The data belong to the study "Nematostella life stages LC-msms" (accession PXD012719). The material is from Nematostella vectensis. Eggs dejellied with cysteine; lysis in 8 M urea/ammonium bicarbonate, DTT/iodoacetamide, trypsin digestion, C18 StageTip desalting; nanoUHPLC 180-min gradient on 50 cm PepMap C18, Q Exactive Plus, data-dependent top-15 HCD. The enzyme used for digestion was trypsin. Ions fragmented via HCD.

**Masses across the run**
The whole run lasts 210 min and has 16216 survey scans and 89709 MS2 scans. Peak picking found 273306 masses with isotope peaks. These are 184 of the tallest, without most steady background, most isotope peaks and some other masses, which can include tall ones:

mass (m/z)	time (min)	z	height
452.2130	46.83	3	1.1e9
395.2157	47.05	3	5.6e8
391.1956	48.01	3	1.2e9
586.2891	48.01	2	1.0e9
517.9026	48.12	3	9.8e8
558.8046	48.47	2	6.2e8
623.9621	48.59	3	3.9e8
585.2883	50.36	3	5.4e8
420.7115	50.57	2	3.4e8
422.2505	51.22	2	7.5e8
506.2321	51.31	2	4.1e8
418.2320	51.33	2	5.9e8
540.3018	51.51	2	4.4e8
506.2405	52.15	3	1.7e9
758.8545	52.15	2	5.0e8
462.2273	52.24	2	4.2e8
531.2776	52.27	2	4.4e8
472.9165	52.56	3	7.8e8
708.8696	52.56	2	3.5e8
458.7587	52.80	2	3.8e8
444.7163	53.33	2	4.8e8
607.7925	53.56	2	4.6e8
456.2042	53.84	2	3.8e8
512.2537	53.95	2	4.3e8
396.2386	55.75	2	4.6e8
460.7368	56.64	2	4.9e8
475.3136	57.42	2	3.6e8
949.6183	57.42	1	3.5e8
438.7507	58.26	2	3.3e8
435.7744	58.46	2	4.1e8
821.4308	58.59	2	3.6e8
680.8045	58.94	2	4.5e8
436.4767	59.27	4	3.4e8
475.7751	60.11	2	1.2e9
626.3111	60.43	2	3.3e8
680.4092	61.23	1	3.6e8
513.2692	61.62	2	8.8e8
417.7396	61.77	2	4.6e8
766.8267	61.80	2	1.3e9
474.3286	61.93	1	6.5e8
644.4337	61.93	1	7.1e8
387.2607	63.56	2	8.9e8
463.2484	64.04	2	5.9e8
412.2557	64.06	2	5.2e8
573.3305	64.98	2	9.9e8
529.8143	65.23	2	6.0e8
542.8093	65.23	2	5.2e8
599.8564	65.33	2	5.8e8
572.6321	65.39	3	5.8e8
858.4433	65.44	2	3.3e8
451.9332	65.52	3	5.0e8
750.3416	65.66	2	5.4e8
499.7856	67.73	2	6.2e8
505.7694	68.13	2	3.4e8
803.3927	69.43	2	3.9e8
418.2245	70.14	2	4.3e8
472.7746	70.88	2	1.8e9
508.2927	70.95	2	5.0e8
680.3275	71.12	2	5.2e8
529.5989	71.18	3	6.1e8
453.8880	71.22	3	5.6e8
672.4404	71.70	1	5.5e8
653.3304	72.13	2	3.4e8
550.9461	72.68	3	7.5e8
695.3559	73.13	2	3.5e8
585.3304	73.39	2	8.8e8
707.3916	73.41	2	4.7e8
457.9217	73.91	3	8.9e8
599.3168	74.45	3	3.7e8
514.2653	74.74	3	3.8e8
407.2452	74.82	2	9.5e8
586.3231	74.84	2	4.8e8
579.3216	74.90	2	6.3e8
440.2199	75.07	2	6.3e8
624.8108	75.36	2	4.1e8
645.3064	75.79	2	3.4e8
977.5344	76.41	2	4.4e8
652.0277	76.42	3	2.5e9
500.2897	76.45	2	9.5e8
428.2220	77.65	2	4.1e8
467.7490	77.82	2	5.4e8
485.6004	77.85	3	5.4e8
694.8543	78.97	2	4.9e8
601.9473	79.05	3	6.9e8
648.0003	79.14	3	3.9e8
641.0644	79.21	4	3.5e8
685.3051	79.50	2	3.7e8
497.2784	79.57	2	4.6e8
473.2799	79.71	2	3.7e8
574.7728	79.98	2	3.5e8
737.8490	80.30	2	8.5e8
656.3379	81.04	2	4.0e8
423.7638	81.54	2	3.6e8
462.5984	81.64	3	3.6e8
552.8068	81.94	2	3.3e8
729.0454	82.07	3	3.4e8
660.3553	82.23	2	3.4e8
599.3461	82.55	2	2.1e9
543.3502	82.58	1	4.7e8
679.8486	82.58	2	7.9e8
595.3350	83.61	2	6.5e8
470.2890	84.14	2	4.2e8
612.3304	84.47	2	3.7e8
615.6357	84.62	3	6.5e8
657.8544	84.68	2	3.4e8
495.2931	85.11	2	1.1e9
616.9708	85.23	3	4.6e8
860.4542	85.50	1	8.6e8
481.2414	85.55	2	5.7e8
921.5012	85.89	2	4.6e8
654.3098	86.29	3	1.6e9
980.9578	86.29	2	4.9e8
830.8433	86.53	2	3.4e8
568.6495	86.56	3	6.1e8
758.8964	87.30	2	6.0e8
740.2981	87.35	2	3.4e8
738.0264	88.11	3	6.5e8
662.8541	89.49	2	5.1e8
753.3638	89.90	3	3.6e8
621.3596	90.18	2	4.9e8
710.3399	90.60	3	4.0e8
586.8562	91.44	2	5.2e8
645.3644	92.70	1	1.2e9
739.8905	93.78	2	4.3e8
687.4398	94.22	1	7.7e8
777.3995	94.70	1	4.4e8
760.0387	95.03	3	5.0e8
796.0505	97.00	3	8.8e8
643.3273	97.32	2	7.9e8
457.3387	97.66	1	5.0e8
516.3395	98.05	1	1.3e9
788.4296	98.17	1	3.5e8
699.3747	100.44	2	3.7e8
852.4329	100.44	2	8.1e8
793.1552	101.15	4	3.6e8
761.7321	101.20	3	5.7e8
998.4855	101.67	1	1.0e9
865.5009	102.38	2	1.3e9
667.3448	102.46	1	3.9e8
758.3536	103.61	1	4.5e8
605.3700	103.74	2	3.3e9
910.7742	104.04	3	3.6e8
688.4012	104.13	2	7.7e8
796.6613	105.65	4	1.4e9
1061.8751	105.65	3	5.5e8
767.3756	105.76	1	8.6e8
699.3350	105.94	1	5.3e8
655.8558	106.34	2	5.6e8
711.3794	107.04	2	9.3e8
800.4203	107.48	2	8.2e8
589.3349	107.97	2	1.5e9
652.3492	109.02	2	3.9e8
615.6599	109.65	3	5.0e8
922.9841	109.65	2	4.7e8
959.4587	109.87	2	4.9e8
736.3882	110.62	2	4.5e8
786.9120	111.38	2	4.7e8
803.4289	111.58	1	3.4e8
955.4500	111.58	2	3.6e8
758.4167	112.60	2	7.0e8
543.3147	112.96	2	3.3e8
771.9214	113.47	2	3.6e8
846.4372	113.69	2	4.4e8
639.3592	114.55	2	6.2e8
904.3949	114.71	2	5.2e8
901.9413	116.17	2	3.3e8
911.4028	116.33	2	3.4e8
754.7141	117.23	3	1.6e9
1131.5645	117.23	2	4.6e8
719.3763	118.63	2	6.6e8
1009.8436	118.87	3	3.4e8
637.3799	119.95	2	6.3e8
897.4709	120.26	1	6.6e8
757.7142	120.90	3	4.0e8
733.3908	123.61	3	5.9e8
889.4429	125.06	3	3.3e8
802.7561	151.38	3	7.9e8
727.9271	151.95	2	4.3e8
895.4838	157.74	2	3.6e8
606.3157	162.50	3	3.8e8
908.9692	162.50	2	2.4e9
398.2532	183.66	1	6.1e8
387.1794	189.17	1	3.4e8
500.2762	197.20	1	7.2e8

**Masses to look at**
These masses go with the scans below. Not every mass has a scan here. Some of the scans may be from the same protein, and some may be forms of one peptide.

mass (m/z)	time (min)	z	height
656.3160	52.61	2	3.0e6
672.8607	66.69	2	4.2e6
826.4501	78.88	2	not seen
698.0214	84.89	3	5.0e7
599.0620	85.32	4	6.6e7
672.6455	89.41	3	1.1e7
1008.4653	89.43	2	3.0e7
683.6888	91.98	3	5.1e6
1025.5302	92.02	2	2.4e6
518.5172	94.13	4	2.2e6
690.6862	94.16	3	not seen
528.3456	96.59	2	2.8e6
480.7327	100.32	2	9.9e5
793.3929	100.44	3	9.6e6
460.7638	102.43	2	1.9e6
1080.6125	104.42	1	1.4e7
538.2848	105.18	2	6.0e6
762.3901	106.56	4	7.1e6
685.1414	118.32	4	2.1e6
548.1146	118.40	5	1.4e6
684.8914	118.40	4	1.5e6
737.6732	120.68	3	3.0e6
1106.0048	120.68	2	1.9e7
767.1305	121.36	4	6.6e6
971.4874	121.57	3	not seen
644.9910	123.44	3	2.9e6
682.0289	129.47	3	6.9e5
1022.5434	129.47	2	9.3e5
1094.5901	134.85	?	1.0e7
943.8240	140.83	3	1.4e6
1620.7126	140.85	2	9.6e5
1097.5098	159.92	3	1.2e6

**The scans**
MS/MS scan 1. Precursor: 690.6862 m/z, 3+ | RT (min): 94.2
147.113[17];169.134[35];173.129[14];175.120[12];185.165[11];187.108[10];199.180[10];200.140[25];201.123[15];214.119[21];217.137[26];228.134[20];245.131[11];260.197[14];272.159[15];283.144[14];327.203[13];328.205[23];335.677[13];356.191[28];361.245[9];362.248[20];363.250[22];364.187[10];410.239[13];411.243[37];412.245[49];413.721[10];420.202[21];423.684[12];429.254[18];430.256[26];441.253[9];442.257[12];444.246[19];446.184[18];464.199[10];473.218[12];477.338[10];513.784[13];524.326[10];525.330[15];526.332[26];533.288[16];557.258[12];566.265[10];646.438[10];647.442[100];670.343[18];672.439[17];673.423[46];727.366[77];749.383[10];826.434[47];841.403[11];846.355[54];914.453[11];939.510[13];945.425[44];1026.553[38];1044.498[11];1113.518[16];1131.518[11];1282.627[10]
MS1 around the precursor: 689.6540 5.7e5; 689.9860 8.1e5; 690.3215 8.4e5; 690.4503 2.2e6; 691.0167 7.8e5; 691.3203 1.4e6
Peak assignments: y(1) 175.120, y(4) 420.202, y(5) 533.288, y(6) 670.343, y(6)^2 335.677, y(7) 727.366, y(7)^2 364.187, y(8) 826.434, y(8)^2 413.721, y(9) 939.510, y(10) 1026.553, y(10)^2 513.784, b(8) 846.355, b(8)^2 423.684, b(9) 945.425, b(9)^2 473.218, b(10) 1044.498, b(11) 1131.518, b(11)^2 566.265, b(11)-H2O 1113.518, b(11)-H2O^2 557.258, int LGG 228.134
Proposed peptides:
  SRDEATGEVVSLVGHLGGMR (prob. 99%)

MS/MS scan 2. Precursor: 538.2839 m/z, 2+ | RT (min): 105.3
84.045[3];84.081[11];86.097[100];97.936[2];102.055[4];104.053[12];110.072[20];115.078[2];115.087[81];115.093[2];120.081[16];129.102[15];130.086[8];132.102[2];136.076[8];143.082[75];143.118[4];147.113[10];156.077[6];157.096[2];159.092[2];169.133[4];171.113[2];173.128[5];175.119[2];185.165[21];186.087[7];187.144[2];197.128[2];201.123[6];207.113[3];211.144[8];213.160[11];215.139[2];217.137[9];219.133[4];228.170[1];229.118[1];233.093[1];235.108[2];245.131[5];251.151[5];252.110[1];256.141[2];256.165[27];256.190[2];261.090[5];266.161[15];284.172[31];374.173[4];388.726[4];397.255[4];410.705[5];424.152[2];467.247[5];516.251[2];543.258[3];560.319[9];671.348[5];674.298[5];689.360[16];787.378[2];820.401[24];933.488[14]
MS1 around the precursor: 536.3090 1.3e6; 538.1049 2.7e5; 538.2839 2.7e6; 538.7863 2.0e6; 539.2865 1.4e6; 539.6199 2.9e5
Peak assignments: y(1) 147.113, y(2) 284.172, y(3) 397.255, y(4) 560.319, y(5) 689.360, y(6) 820.401, y(6)^2 410.705, y(7) 933.488, y(7)^2 467.247, b(1) 143.082, b(2) 256.165, b(4) 516.251, y(1)-H2O 129.102, y(1)-NH3 130.086, y(2)-H2O 266.161, y(5)-H2O 671.348, a(1) 115.087, a(2) 228.170, int LM-CO 217.137, int ME-CO 233.093, int LM 245.131, int IH 251.151, int ME 261.090, int LME 374.173, int MEY 424.152, int EYIH 543.258, Imm-E-H2O 84.045, Imm-K-NH3 84.081, Imm-L/I 86.097, Imm-E 102.055, Imm-M 104.053, Imm-H 110.072, Imm-Y 136.076
Proposed peptides:
  [+43.0058]-VLMEYIHK (prob. 90%)

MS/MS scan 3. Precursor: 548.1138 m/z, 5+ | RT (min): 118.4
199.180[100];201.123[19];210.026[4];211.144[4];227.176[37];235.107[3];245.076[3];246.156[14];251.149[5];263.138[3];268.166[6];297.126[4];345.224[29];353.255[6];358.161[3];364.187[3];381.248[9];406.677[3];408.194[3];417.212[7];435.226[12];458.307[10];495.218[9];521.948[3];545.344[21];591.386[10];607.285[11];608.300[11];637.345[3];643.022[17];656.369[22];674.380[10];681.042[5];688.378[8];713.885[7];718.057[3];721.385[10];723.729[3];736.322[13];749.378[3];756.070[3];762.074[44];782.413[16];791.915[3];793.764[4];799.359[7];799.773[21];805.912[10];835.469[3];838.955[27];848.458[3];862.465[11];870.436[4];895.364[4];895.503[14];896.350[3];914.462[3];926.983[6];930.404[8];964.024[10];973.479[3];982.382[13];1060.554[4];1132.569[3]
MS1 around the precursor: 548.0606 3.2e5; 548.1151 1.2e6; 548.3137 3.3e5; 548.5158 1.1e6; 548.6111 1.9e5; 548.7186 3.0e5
Peak assignments: y(2) 246.156, y(3) 345.224, y(4) 458.307, y(5) 545.344, y(6) 674.380, y(12)^2 656.369, y(13)^2 713.885, y(14)^2 782.413, y(14)^3 521.948, y(15)^2 838.955, y(16)^2 895.503, y(17)^2 964.024, y(17)^3 643.022, y(19)^3 723.729, y(20)^3 762.074, y(21)^3 799.773, b(2) 227.176, a(2) 199.180, int SL 201.123, int DE 245.076, int IH 251.149, int IDE 358.161, int DEIH 495.218
Proposed peptides:
  LIIIDEIHLLHDDRGPVLESLVAR (prob. 99%)

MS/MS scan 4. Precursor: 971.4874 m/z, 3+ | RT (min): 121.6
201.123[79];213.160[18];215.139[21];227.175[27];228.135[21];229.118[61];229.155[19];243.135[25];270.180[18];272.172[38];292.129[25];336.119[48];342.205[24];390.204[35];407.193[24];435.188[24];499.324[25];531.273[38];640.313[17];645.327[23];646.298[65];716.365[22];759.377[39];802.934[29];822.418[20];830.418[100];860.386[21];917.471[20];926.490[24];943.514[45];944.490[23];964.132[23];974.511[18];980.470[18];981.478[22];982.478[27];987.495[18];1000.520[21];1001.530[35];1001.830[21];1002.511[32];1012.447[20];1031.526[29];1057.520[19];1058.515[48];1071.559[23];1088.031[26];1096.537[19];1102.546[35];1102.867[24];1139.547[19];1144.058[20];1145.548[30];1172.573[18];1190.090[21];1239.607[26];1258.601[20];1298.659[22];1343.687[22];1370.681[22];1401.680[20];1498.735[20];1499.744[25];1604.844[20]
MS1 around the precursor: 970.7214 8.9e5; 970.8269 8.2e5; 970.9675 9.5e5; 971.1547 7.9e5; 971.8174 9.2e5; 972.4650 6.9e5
Peak assignments: -
Proposed peptides: unassigned

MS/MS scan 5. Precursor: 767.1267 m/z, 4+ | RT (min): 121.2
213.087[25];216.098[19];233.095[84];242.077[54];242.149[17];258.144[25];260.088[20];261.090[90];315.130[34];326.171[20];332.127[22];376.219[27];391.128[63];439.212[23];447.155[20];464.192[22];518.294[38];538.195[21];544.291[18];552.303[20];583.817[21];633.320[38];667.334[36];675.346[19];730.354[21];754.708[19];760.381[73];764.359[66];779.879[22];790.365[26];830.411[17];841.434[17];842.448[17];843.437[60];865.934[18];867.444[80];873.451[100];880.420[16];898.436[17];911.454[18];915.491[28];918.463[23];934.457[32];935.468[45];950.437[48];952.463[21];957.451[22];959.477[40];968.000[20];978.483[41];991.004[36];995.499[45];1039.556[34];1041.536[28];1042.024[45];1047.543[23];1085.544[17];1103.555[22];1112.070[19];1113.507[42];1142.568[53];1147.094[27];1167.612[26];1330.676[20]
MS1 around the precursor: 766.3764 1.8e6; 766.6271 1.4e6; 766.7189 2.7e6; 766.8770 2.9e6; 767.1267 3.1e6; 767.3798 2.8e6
Peak assignments: y(8) 959.477, y(9)^2 544.291, y(14)^2 830.411, y(15)^2 865.934, y(16)^2 934.457, y(17)^2 991.004, y(18)^2 1047.543, y(20)^2 1147.094, y(23)^3 873.451, y(25)^3 935.468, y(26)^3 978.483, b(2) 261.090, b(3) 332.127, b(4) 447.155, a(2) 233.095, int PDL 326.171
Proposed peptides:
  MEADPDLAQILHALNETDKGDLIQEER picked at isotope +1 (prob. 85%)
  something else (prob. 15%)

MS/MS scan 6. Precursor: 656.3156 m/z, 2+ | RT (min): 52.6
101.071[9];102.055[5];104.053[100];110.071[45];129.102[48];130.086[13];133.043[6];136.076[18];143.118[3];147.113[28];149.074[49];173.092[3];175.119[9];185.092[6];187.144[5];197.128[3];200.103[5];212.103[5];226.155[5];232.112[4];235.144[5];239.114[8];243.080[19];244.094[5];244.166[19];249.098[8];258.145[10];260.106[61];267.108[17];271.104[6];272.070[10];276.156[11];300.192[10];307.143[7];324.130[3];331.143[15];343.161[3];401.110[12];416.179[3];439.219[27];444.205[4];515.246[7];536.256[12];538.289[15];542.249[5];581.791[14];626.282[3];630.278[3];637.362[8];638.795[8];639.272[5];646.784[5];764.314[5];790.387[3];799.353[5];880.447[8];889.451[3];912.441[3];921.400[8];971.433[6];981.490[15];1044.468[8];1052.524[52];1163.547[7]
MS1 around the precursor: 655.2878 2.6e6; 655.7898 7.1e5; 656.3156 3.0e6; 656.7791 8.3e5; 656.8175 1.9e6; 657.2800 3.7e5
Peak assignments: y(1) 147.113, y(2) 276.156, y(3) 439.219, y(4) 538.289, y(5) 637.362, y(7) 880.447, y(8) 981.490, y(9) 1052.524, b(2) 260.106, b(3) 331.143, y(1)-H2O 129.102, y(1)-NH3 130.086, y(2)-H2O 258.145, y(10)-NH3 1163.547, y(10)-H2O^2 581.791, b(2)-NH3 243.080, a(2) 232.112, int AT 173.092, int QA 200.103, int NE 244.094, int NEV 343.161, int ATNE 416.179, Imm-Q 101.071, Imm-E 102.055, Imm-M 104.053, Imm-Y 136.076
Proposed peptides:
  MQATNEVVYEK (prob. 99%)

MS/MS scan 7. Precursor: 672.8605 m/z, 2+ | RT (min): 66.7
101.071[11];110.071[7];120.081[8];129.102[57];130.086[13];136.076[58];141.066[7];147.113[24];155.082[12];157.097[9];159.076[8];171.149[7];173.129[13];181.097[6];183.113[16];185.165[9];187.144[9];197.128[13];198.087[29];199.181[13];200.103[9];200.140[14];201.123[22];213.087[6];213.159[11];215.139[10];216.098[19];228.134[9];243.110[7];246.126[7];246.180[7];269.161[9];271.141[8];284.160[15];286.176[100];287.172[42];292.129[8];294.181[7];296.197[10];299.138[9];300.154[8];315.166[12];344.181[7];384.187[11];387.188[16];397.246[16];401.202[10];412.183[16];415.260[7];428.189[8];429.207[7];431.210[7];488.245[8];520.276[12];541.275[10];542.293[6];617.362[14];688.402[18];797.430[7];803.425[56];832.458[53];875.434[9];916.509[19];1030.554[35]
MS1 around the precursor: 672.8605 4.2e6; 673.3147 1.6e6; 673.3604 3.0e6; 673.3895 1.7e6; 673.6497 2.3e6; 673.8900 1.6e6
Peak assignments: y(1) 147.113, y(2) 246.180, y(6) 617.362, y(7) 688.402, y(8) 803.425, y(9) 916.509, y(10) 1030.554, b(2) 159.076, b(3) 216.098, b(4) 315.166, b(5) 429.207, b(6) 542.293, y(1)-H2O 129.102, y(1)-NH3 130.086, b(2)-H2O 141.066, b(3)-H2O 198.087, b(5)-NH3 412.183, a(4) 287.172, int AGN 243.110, int GVN 271.141, int IDA 300.154
Proposed peptides:
  ASGVNIDAGNSLVK (prob. 99%)

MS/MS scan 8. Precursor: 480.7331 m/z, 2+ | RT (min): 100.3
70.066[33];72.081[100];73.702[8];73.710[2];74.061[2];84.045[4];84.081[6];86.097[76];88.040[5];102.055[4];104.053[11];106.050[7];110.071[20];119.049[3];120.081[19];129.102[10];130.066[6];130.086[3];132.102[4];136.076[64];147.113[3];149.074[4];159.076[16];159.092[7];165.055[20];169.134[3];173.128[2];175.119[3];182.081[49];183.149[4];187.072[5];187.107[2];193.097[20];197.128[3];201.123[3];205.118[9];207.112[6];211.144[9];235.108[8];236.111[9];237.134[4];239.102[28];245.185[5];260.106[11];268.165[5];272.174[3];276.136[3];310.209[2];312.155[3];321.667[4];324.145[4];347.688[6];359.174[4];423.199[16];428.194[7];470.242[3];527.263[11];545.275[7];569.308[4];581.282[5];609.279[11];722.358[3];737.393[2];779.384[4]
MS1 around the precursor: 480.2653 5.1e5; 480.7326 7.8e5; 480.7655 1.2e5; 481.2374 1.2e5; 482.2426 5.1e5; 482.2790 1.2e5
Peak assignments: y(1) 182.081, y(2) 239.102, b(2) 187.072, b(4) 423.199, b(5) 609.279, b(6) 722.358, b(7) 779.384, a(1) 88.040, a(2) 159.076, a(5) 581.282, int VH 237.134, int HW 324.145, Imm-V 72.081, Imm-L/I 86.097, Imm-H 110.071, Imm-Y 136.076, Imm-W 159.092
Proposed peptides:
  DAVHWLGY (prob. 95%)

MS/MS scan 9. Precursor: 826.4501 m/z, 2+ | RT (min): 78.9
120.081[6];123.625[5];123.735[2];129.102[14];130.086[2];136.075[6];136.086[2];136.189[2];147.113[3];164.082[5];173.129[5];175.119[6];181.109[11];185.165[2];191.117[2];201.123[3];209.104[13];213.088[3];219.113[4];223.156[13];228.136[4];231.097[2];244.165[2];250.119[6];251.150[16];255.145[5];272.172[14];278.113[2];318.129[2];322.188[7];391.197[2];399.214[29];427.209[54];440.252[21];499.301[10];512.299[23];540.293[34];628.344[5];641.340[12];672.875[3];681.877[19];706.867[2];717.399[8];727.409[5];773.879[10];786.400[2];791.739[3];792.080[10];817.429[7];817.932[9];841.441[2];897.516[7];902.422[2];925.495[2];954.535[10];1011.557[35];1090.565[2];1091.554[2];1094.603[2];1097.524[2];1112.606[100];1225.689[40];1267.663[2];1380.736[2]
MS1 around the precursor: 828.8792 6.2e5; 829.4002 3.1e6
Peak assignments: y(1) 175.119, y(2) 272.172, y(4) 499.301, y(5) 628.344, y(6) 727.409, y(8) 897.516, y(9) 954.535, y(10) 1011.557, y(11) 1112.606, y(12) 1225.689, y(13)^2 681.877, y(14)^2 717.399, b(2) 219.113, b(4) 427.209, b(5) 540.293, b(6) 641.340, b(10) 925.495, b(14) 1380.736, y(2)-NH3 255.145, y(8)-H2O^2 440.252, y(11)-H2O 1094.603, y(13)-H2O^2 672.875, a(2) 191.117, a(4) 399.214, a(5) 512.299, precursor-NH3^2 817.932, int AH-CO 181.109, int AH 209.104, int HI-CO 223.156, int NI 228.136, int HI 251.150, int AHI 322.188, Imm-F 120.081
Proposed peptides:
  AFAHITGGGLVENIPR (prob. 99%)

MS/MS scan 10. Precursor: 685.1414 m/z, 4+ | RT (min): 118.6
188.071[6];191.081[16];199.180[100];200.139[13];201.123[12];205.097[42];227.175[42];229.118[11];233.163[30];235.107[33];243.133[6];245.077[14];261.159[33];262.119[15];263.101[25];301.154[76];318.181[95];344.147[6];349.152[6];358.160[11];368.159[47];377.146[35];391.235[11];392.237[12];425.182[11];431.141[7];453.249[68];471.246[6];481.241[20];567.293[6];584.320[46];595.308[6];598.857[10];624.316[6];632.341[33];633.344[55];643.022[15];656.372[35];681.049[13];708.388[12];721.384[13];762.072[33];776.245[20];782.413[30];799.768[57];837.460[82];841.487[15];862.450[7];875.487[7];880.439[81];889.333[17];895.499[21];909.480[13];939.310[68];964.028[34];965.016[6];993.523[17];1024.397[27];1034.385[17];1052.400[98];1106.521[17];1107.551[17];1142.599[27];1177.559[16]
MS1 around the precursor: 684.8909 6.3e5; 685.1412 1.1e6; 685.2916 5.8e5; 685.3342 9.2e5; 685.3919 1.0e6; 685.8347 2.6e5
Peak assignments: y(11)^2 598.857, y(12)^2 656.372, y(14)^2 782.413, y(16)^2 895.499, y(17)^2 964.028, y(17)^3 643.022, y(20)^2 1142.599, y(20)^3 762.072, y(21)^3 799.768, y(22)^3 837.460, b(2) 227.175, a(2) 199.180, int IDE 358.160, int IIDE 471.246
Proposed peptides:
  LIIIDEIHLLHDDRGPVLESLVAR picked at isotope +1 (prob. 85%)
  something else (prob. 15%)

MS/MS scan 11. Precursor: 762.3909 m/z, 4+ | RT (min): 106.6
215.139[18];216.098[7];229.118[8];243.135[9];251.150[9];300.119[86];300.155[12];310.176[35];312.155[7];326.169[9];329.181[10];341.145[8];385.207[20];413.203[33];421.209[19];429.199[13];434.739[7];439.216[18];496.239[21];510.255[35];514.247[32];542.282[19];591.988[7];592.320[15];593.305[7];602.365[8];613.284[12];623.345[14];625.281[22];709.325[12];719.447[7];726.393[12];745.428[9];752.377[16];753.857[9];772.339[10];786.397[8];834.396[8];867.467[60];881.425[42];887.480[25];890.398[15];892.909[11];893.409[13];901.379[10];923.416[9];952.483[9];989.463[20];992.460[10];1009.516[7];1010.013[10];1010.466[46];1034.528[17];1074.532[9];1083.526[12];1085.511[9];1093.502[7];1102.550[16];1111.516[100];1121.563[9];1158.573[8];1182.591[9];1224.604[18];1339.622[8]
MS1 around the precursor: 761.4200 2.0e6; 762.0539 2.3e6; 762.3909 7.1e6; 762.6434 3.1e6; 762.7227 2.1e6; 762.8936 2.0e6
Peak assignments: y(5) 602.365, y(9) 1034.528, y(10) 1121.563, y(16)^2 887.480, y(16)^3 591.988, y(18)^2 1009.516, b(2) 215.139, b(7) 786.397, b(3)-H2O 326.169, y(16)^3 M+1 592.320, y(18)^2 M+1 1010.013
Proposed peptides:
  ITEINSQLEEDPSLINKSPYGDGWIVK picked at isotope +1 (prob. 90%)

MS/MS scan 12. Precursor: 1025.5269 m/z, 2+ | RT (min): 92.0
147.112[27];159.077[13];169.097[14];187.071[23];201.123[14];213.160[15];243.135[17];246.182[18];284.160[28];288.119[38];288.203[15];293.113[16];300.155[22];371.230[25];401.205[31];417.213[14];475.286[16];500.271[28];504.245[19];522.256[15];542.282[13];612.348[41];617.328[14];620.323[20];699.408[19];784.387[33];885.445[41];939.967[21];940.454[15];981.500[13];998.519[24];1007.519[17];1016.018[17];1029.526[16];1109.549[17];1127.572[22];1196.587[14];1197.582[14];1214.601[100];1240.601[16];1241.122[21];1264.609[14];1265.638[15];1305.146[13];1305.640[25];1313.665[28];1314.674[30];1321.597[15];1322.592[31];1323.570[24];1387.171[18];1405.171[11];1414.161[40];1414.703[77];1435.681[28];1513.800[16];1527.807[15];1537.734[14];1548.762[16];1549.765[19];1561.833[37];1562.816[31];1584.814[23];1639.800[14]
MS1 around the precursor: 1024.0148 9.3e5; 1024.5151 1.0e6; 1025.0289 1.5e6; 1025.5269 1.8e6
Peak assignments: y(1) 147.112, y(4) 475.286, y(5) 612.348, y(7) 784.387, y(8) 885.445, y(9) 998.519, y(10) 1127.572, y(11) 1214.601, y(12) 1313.665, y(13) 1414.703, y(14) 1527.807, y(15) 1584.814, b(2) 201.123, b(5) 522.256, b(12) 1265.638, y(9)-NH3 981.500, y(10)-H2O 1109.549, y(11)-H2O 1196.587, y(11)-NH3 1197.582, b(3)-H2O 284.160, b(5)-H2O 504.245, b(6)-H2O 617.328, precursor-H2O^2 1016.018, int TG 159.077, int EL 243.135, int GLTV 371.230, int ELTG 401.205, y(12) M+1 1314.674
Proposed peptides:
  LSTYGLTVSELTGDHNLTK picked at isotope +1 (prob. 99%)

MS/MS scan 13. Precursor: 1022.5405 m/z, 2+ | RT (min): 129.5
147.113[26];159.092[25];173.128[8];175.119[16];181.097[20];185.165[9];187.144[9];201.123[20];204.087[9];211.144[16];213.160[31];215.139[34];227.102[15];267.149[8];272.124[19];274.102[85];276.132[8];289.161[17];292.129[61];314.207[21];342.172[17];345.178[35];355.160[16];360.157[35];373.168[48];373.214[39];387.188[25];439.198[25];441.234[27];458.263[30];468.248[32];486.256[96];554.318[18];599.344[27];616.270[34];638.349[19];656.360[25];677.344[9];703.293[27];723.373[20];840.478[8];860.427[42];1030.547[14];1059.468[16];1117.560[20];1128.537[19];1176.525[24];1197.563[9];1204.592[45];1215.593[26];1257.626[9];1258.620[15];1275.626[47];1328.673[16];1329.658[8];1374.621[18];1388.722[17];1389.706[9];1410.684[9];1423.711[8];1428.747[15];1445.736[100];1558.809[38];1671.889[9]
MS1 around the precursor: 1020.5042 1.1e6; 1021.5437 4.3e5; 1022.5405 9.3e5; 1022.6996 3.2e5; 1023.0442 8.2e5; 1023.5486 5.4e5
Peak assignments: y(7) 723.373, y(8) 860.427, y(10) 1030.547, y(11) 1117.560, y(12) 1204.592, y(13) 1275.626, y(14) 1388.722, y(15) 1445.736, y(16) 1558.809, y(17) 1671.889, b(3) 274.102, b(4) 373.168, b(5) 486.256, b(6) 599.344, b(7) 656.360, b(9) 840.478, y(2)-H2O 213.160, y(13)-H2O 1257.626, y(13)-NH3 1258.620, b(4)-H2O 355.160, b(5)-H2O 468.248, b(7)-H2O 638.349, a(4) 345.178, int SL-CO 173.128, int SL 201.123, int GDV 272.124, int GFS 292.129
Proposed peptides:
  TGDVLIGLASSGIHSNGFSLV (prob. 99%)

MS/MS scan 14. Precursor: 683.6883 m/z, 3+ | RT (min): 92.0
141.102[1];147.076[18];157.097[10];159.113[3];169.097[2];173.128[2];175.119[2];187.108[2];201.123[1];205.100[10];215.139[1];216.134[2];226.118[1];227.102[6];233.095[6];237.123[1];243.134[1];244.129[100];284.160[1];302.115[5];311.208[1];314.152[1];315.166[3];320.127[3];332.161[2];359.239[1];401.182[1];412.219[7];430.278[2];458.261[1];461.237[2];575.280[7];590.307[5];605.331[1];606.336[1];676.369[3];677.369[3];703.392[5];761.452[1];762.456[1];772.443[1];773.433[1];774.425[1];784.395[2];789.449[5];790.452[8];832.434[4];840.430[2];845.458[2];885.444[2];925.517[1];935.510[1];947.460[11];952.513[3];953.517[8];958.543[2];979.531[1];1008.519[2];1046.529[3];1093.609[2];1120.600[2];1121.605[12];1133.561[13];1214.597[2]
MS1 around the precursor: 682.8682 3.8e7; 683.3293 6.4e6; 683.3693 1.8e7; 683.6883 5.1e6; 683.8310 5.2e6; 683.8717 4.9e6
Peak assignments: y(7) 784.395, y(8) 885.444, y(11) 1214.597, b(2) 201.123, y(4)-NH3 458.261, b(3)-H2O 284.160, a(2) 173.128
Proposed peptides:
  LSTYGLTVSELTGDHNLTK (prob. 60%)
  something else (prob. 40%)
Likely interfering peptide: TMSVDELC[+57.0215]AAIR, 2+, precursor 683.33. Ions: y(1) 175.119, b(2) 233.095, b(3) 320.127, y(3) 359.239, y(4) 430.278, y(5) 590.307, y(6) 703.392, y(7) 832.434, y(8) 947.460, y(9) 1046.529, y(10) 1133.561

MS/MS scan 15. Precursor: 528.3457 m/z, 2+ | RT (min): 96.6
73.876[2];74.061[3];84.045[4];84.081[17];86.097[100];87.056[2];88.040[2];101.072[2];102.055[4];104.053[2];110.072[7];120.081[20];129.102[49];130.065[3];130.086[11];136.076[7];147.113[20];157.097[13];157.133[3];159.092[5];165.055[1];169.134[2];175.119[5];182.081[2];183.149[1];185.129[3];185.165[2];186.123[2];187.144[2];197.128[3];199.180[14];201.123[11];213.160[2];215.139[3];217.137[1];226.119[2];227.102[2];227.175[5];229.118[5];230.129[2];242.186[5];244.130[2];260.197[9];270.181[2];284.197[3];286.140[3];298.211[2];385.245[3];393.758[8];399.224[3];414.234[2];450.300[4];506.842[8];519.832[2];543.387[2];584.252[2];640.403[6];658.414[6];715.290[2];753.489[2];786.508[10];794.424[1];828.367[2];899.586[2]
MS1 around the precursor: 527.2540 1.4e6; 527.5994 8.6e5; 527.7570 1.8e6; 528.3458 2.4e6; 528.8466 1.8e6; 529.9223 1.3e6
Peak assignments: y(1) 147.113, y(2) 260.197, y(5) 543.387, y(6) 658.414, y(7) 786.508, y(7)^2 393.758, y(8) 899.586, y(8)^2 450.300, b(1) 157.097, b(2) 270.181, y(1)-NH3 130.086, y(6)-H2O 640.403, y(7)-NH3^2 385.245, a(1) 129.102, a(2) 242.186, precursor-NH3^2 519.832, int LI-CO 199.180, int LI 227.175, int KD 244.130, int GLI 284.197, int DGL 286.140, int DGLI 399.224, int IKDG 414.234, Imm-K-NH3 84.081, Imm-L/I 86.097, Imm-D 88.040
Proposed peptides:
  [+43.0058]-LIKDGLIIK (prob. 90%)

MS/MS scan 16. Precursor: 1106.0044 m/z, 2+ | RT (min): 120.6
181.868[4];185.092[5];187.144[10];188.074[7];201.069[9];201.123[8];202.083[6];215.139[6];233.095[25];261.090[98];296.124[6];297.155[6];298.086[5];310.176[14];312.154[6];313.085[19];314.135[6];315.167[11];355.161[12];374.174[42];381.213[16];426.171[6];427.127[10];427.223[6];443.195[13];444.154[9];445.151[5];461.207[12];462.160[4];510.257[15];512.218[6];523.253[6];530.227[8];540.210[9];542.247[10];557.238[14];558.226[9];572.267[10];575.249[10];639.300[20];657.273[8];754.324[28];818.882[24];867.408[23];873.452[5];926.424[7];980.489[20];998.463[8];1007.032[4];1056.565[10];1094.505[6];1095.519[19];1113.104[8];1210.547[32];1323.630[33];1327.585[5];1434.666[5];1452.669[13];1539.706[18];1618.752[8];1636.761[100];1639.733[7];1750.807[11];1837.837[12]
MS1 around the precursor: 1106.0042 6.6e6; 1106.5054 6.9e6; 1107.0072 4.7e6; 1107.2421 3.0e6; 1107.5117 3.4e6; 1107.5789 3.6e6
Peak assignments: y(2) 310.176, y(3) 381.213, y(4) 510.257, y(5) 639.300, y(6) 754.324, y(7) 867.408, y(8) 980.489, y(9) 1095.519, y(10) 1210.547, y(11) 1323.630, y(12) 1452.669, y(13) 1539.706, y(14) 1636.761, y(14)^2 818.882, y(15) 1750.807, y(16) 1837.837, b(2) 261.090, b(3) 374.174, b(4) 461.207, b(5) 575.249, y(12)-H2O 1434.666, y(14)-H2O 1618.752, b(4)-H2O 443.195, b(5)-H2O 557.238, b(5)-NH3 558.226, a(2) 233.095, int PS 185.092, int LS 201.123, int SN 202.083, int PSE-H2O 296.124, int LSN-H2O 297.155, int PSE 314.135, int LSN 315.167, int PSELD 542.247, int PSELDD 657.273
Proposed peptides:
  MELSNPSELDDLLDEEAYK (prob. 99%)

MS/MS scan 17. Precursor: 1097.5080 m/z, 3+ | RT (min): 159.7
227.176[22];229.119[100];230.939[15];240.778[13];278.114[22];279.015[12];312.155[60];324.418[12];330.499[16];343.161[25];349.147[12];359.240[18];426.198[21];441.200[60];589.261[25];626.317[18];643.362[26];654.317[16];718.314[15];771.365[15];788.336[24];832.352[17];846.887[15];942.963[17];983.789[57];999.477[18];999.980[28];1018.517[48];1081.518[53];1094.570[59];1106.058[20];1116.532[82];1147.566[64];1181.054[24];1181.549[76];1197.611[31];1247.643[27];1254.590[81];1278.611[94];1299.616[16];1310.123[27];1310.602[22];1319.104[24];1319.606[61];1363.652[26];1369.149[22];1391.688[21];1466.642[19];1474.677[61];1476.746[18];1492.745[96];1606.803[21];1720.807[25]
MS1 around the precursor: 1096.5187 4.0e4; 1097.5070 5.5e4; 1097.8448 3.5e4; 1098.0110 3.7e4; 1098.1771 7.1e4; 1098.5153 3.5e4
Peak assignments: y(3) 359.240, y(5) 643.362, y(8) 1018.517, y(9) 1147.566, y(10) 1278.611, y(11) 1391.688, y(12) 1492.745, y(16)^2 999.477, y(18)^2 1116.532, y(19)^2 1181.054, y(20)^2 1254.590, y(21)^2 1319.104, y(24)^2 1474.677, b(2) 229.119, b(3) 343.161, b(6) 654.317, b(24)^2 1466.642, y(21)-H2O^2 1310.123, y(21)-NH3^2 1310.602, a(6) 626.317, int YN 278.114, int PDV 312.155, int NPDV 426.198, int PDVE 441.200, y(16)^2 M+1 999.980, y(21)^2 M+1 1319.606
Proposed peptides:
  DINPDVEFEAYNYDITLMENFNHFLAR (prob. 99%)

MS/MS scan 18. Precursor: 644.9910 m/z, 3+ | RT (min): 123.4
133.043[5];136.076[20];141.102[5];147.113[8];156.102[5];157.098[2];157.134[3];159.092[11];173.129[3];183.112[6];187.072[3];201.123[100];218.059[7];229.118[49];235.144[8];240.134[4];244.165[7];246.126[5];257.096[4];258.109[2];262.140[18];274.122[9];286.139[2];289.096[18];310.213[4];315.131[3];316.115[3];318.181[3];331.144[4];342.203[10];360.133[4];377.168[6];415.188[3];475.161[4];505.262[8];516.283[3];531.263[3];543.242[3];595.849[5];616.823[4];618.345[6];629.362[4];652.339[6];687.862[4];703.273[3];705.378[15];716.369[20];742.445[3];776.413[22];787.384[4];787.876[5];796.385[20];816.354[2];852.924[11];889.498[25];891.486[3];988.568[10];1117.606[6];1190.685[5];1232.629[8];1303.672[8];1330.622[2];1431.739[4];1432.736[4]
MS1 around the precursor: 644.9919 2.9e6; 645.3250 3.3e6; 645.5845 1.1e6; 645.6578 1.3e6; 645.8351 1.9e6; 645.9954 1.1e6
Peak assignments: y(1) 147.113, y(2) 262.140, y(3) 377.168, y(4) 505.262, y(5) 618.345, y(6) 705.378, y(7) 776.413, y(8) 889.498, y(9) 988.568, y(10) 1117.606, y(11) 1232.629, y(11)^2 616.823, y(12) 1303.672, y(12)^2 652.339, y(13)^2 687.862, y(14) 1431.739, y(14)^2 716.369, y(15)^2 796.385, y(15)^3 531.263, y(16)^2 852.924, b(2) 229.118, b(3) 342.203, b(8) 816.354, y(15)-H2O^2 787.384, y(15)-NH3^2 787.876, a(2) 201.123, int AD 187.072, int C[+57.0215]G 218.059, int LC[+57.0215]-CO 246.126, int AAD 258.109, int LC[+57.0215] 274.122, int C[+57.0215]GA 289.096, int GAAD 315.131, int ADE 316.115, int LC[+57.0215]G 331.144, int C[+57.0215]GAA 360.133, Imm-C(cam) 133.043, y(14) M+1 1432.736
Proposed peptides:
  DILC[+57.0215]GAADEVLASLKDDK (prob. 99%)

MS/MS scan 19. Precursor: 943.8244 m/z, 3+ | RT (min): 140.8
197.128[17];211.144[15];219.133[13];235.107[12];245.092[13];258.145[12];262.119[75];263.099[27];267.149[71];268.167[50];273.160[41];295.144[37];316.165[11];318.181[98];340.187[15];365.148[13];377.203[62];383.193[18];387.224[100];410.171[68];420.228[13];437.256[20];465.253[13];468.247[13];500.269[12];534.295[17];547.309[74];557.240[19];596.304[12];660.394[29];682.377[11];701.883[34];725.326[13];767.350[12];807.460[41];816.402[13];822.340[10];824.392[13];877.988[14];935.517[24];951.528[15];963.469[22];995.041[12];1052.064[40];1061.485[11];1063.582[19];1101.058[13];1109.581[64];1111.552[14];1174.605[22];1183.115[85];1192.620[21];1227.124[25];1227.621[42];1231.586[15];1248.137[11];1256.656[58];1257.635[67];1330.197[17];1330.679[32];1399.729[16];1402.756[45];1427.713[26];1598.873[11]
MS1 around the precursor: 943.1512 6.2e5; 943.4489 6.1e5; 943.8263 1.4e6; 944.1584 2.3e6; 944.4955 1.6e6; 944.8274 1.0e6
Peak assignments: y(3) 377.203, y(5) 547.309, y(6) 660.394, y(7) 807.460, y(8) 935.517, y(9) 1063.582, y(10) 1192.620, y(12) 1402.756, y(12)^2 701.883, y(14) 1598.873, y(15)^2 877.988, y(16)^2 951.528, y(17)^2 995.041, y(18)^2 1052.064, y(19)^2 1109.581, y(20)^2 1183.115, y(21)^2 1256.656, y(22)^2 1330.197, b(3) 318.181, b(4) 465.253, b(10) 1231.586, b(12) 1427.713, b(21)^2 1227.124, y(2)-H2O 258.145, y(10)-H2O 1174.605, y(19)-NH3^2 1101.058, y(21)-NH3^2 1248.137, a(4) 437.256, int PV 197.128, int PL 211.144, int SF 235.107, int FF-CO 267.149, int FF 295.144, int PLE 340.187, int FFD 410.171, int PLEQ 468.247, int FFFD 557.240, int PLEQQ 596.304, b(21)^2 M+1 1227.621
Proposed peptides:
  GLFFFDNSFRPVPLEQQFIGITEK (prob. 99%)

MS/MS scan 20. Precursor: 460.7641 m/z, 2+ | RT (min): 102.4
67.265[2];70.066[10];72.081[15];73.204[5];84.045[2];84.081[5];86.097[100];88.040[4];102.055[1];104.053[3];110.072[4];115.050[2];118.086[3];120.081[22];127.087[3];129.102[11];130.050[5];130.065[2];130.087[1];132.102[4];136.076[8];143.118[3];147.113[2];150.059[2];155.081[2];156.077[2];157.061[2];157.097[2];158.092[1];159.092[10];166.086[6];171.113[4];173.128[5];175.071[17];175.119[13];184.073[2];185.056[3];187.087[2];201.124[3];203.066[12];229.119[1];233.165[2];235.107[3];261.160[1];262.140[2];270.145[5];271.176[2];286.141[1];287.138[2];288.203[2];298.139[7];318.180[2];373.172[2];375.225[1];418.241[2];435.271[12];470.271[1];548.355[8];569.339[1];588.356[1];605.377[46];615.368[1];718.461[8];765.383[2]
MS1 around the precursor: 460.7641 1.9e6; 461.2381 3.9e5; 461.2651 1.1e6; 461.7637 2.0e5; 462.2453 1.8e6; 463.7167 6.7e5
Peak assignments: y(1) 175.119, y(2) 288.203, y(3) 435.271, y(4) 548.355, y(5) 605.377, y(6) 718.461, b(2) 203.066, b(4) 373.172, y(1)-NH3 158.092, y(2)-NH3 271.176, y(3)-NH3 418.241, y(5)-NH3 588.356, b(2)-H2O 185.056, b(3)-H2O 298.139, a(1) 88.040, a(2) 175.071, int LG-CO 143.118, int LG 171.113, int SL-CO 173.128, int SL 201.124, int LF-CO 233.165, int LF 261.160, int GLF 318.180, Imm-L/I 86.097, Imm-F 120.081
Proposed peptides:
  DSLGLFLR (prob. 99%)

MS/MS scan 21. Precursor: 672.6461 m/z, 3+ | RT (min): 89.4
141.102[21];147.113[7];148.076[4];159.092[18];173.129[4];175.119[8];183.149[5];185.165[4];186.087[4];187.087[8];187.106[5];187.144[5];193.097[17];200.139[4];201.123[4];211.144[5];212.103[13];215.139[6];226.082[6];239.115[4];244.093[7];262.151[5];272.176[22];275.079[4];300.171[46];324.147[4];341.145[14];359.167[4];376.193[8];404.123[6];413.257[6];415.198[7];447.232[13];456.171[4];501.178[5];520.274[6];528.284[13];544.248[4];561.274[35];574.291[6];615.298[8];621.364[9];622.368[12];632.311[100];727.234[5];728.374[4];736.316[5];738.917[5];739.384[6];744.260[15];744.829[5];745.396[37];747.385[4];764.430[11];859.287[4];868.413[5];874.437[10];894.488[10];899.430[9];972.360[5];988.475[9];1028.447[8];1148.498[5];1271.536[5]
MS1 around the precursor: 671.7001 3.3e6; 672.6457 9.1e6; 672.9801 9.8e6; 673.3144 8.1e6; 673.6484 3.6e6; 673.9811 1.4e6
Peak assignments: y(1) 175.119, y(2) 262.151, y(3) 376.193, y(4) 447.232, y(5) 561.274, y(6) 632.311, y(7) 745.396, y(8) 874.437, y(9) 988.475, y(13)^2 744.829, b(2) 300.171, b(3) 413.257, b(4) 528.284, b(6) 739.384, b(7) 868.413, b(8) 1028.447, b(10) 1271.536, y(3)-NH3 359.167, y(5)-NH3 544.248, y(7)-NH3 728.374, y(13)-NH3^2 736.316, a(2) 272.176, int AN 186.087, int PN 212.103, int NE-H2O 226.082, int NE 244.093, int C[+57.0215]N 275.079, int PNE 341.145, int NEC[+57.0215] 404.123, int WLD 415.198, int DPNE 456.171, int PNEC[+57.0215] 501.178, int PNEC[+57.0215]NE 744.260, Imm-W 159.092
Proposed peptides:
  IWLDPNEC[+57.0215]NEIANANSR (prob. 99%)

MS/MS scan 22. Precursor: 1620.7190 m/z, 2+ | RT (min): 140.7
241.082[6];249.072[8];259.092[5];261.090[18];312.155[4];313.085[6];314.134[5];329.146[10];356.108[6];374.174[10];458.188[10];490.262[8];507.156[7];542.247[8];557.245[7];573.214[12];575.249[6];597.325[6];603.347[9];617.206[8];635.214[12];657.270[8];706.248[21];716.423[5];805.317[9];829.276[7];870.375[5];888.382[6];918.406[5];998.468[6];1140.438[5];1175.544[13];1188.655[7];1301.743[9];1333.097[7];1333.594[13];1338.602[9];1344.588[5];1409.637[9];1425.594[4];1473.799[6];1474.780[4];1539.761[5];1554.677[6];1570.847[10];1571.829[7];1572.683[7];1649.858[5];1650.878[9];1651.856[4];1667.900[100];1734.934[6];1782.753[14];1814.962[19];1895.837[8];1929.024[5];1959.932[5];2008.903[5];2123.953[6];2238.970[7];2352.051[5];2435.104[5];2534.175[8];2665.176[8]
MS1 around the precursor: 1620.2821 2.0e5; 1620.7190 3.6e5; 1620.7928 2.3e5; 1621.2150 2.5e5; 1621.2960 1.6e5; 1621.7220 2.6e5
Peak assignments: y(2) 249.072, y(4) 507.156, y(5) 635.214, y(6) 706.248, y(7) 805.317, y(8) 918.406, y(10) 1175.544, y(11) 1338.602, y(12) 1409.637, y(15) 1782.753, y(16) 1895.837, y(17) 2008.903, y(18) 2123.953, y(19) 2238.970, y(20) 2352.051, y(23) 2665.176, y(23)^2 1333.097, y(27)^2 1554.677, b(2) 261.090, b(3) 374.174, b(5) 575.249, b(8) 888.382, b(12) 1344.588, b(21) 2435.104, b(22) 2534.175, y(5)-H2O 617.206, b(5)-H2O 557.245, b(8)-H2O 870.375, int EE-H2O 241.082, int EE 259.092, int PSE 314.134, int AQE 329.146, int AQEE 458.188, int PSELD 542.247, int PSELDD 657.270, y(23)^2 M+1 1333.594
Proposed peptides:
  MELSNPSELDDLLDEEAYKELVAQEEDD picked at isotope +1 (prob. 99%)

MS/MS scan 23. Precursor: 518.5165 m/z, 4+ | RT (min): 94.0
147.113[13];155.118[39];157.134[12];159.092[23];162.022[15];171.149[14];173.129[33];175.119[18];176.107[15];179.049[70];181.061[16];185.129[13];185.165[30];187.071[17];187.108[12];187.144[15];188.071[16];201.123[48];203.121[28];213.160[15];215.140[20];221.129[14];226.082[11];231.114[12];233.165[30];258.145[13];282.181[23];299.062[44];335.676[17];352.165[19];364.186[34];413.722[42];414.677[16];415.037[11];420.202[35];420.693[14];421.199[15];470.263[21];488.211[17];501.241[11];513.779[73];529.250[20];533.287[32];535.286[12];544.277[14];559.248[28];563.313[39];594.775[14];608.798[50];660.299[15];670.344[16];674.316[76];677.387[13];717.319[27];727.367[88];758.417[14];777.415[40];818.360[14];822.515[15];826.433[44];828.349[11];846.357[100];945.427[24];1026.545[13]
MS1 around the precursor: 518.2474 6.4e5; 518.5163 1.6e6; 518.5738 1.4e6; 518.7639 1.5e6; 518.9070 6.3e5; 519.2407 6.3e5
Peak assignments: y(1) 175.119, y(4) 420.202, y(5) 533.287, y(6) 670.344, y(6)^2 335.676, y(7) 727.367, y(7)^2 364.186, y(8) 826.433, y(8)^2 413.722, y(9)^2 470.263, y(10) 1026.545, y(10)^2 513.779, y(11)^2 563.313, b(4) 488.211, b(5) 559.248, b(6) 660.299, b(7) 717.319, b(8) 846.357, b(9) 945.427, b(8)-H2O 828.349, b(8)-H2O^2 414.677, a(8) 818.360, int SL-CO 173.129, int LV-CO 185.165, int GE 187.071, int VS 187.108, int SL 201.123, int LV 213.160
Proposed peptides:
  SRDEATGEVVSLVGHLGGMR picked at isotope +1 (prob. 99%)

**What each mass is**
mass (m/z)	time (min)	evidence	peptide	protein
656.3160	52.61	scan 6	MQATNEVVYEK	U5 small nuclear ribonucleoprotein 200 kDa helicase (A7RH22)
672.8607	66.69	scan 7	ASGVNIDAGNSLVK	Trifunctional purine biosynthetic protein adenosine-3 (A7SD96)
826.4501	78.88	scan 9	AFAHITGGGLVENIPR	Trifunctional purine biosynthetic protein adenosine-3 (A7SD96)
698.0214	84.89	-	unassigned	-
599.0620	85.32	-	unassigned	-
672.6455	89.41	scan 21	IWLDPNEC[+57.0215]NEIANANSR	Ribosomal protein L19 (A7T1P0)
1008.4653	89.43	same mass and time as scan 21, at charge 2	IWLDPNEC[+57.0215]NEIANANSR	Ribosomal protein L19 (A7T1P0)
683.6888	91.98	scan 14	LSTYGLTVSELTGDHNLTK (uncertain)	U5 small nuclear ribonucleoprotein 200 kDa helicase (A7RH22), if the peptide is right
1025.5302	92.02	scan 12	LSTYGLTVSELTGDHNLTK picked at isotope +1	U5 small nuclear ribonucleoprotein 200 kDa helicase (A7RH22)
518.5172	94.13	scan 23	SRDEATGEVVSLVGHLGGMR picked at isotope +1	U5 small nuclear ribonucleoprotein 200 kDa helicase (A7RH22)
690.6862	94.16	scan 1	SRDEATGEVVSLVGHLGGMR	U5 small nuclear ribonucleoprotein 200 kDa helicase (A7RH22)
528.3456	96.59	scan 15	[+43.0058]-LIKDGLIIK	Ribosomal protein L19 (A7T1P0)
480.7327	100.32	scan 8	DAVHWLGY	U5 small nuclear ribonucleoprotein 200 kDa helicase (A7RH22)
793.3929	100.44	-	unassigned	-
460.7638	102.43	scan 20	DSLGLFLR	U5 small nuclear ribonucleoprotein 200 kDa helicase (A7RH22)
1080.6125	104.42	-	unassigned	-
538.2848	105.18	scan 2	[+43.0058]-VLMEYIHK	Ribosomal protein L19 (A7T1P0)
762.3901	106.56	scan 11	ITEINSQLEEDPSLINKSPYGDGWIVK picked at isotope +1	Glycine cleavage system H protein (A7RHF2)
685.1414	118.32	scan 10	LIIIDEIHLLHDDRGPVLESLVAR picked at isotope +1	U5 small nuclear ribonucleoprotein 200 kDa helicase (A7RH22)
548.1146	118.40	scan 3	LIIIDEIHLLHDDRGPVLESLVAR	U5 small nuclear ribonucleoprotein 200 kDa helicase (A7RH22)
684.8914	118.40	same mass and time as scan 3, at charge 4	LIIIDEIHLLHDDRGPVLESLVAR	U5 small nuclear ribonucleoprotein 200 kDa helicase (A7RH22)
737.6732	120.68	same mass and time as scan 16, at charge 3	MELSNPSELDDLLDEEAYK	Glycine cleavage system H protein (A7RHF2)
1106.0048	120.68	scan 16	MELSNPSELDDLLDEEAYK	Glycine cleavage system H protein (A7RHF2)
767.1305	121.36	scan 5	MEADPDLAQILHALNETDKGDLIQEER picked at isotope +1	U5 small nuclear ribonucleoprotein 200 kDa helicase (A7RH22)
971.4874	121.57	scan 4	unassigned	-
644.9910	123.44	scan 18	DILC[+57.0215]GAADEVLASLKDDK	U5 small nuclear ribonucleoprotein 200 kDa helicase (A7RH22)
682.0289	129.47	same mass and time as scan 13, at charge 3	TGDVLIGLASSGIHSNGFSLV	Trifunctional purine biosynthetic protein adenosine-3 (A7SD96)
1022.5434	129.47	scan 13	TGDVLIGLASSGIHSNGFSLV	Trifunctional purine biosynthetic protein adenosine-3 (A7SD96)
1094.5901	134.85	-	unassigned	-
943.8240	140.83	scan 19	GLFFFDNSFRPVPLEQQFIGITEK	U5 small nuclear ribonucleoprotein 200 kDa helicase (A7RH22)
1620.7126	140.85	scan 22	MELSNPSELDDLLDEEAYKELVAQEEDD picked at isotope +1	Glycine cleavage system H protein (A7RHF2)
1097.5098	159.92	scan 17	DINPDVEFEAYNYDITLMENFNHFLAR	Ubiquitin-like modifier-activating enzyme 5 (A7SGA5)

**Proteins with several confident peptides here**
- Scans 1, 3, 5, 6, 8, 10, 12, 18, 19, 20 and 23: 9 peptides of U5 small nuclear ribonucleoprotein 200 kDa helicase (NEMVEDRAFT_v1g158557, A7RH22). These scans cover residues 32-51, 129-146, 346-372, 559-577, 611-634, 672-695, 701-711, 746-753 and 915-922 of its 2147 residues. Scan 14 may belong here too.
- Scans 2, 15 and 21: 3 peptides of Ribosomal protein L19 (NEMVEDRAFT_v1g248539, A7T1P0). These scans cover residues 22-38, 44-52 and 137-144 of its 196 residues.
- Scans 7, 9 and 13: 3 peptides of Trifunctional purine biosynthetic protein adenosine-3 (NEMVEDRAFT_v1g114087, A7SD96). These scans cover residues 440-453, 608-628 and 685-700 of its 1022 residues.
- Scans 11, 16 and 22: 3 peptides of Glycine cleavage system H protein (NEMVEDRAFT_v1g81576, A7RHF2). These scans cover residues 72-126 of its 126 residues.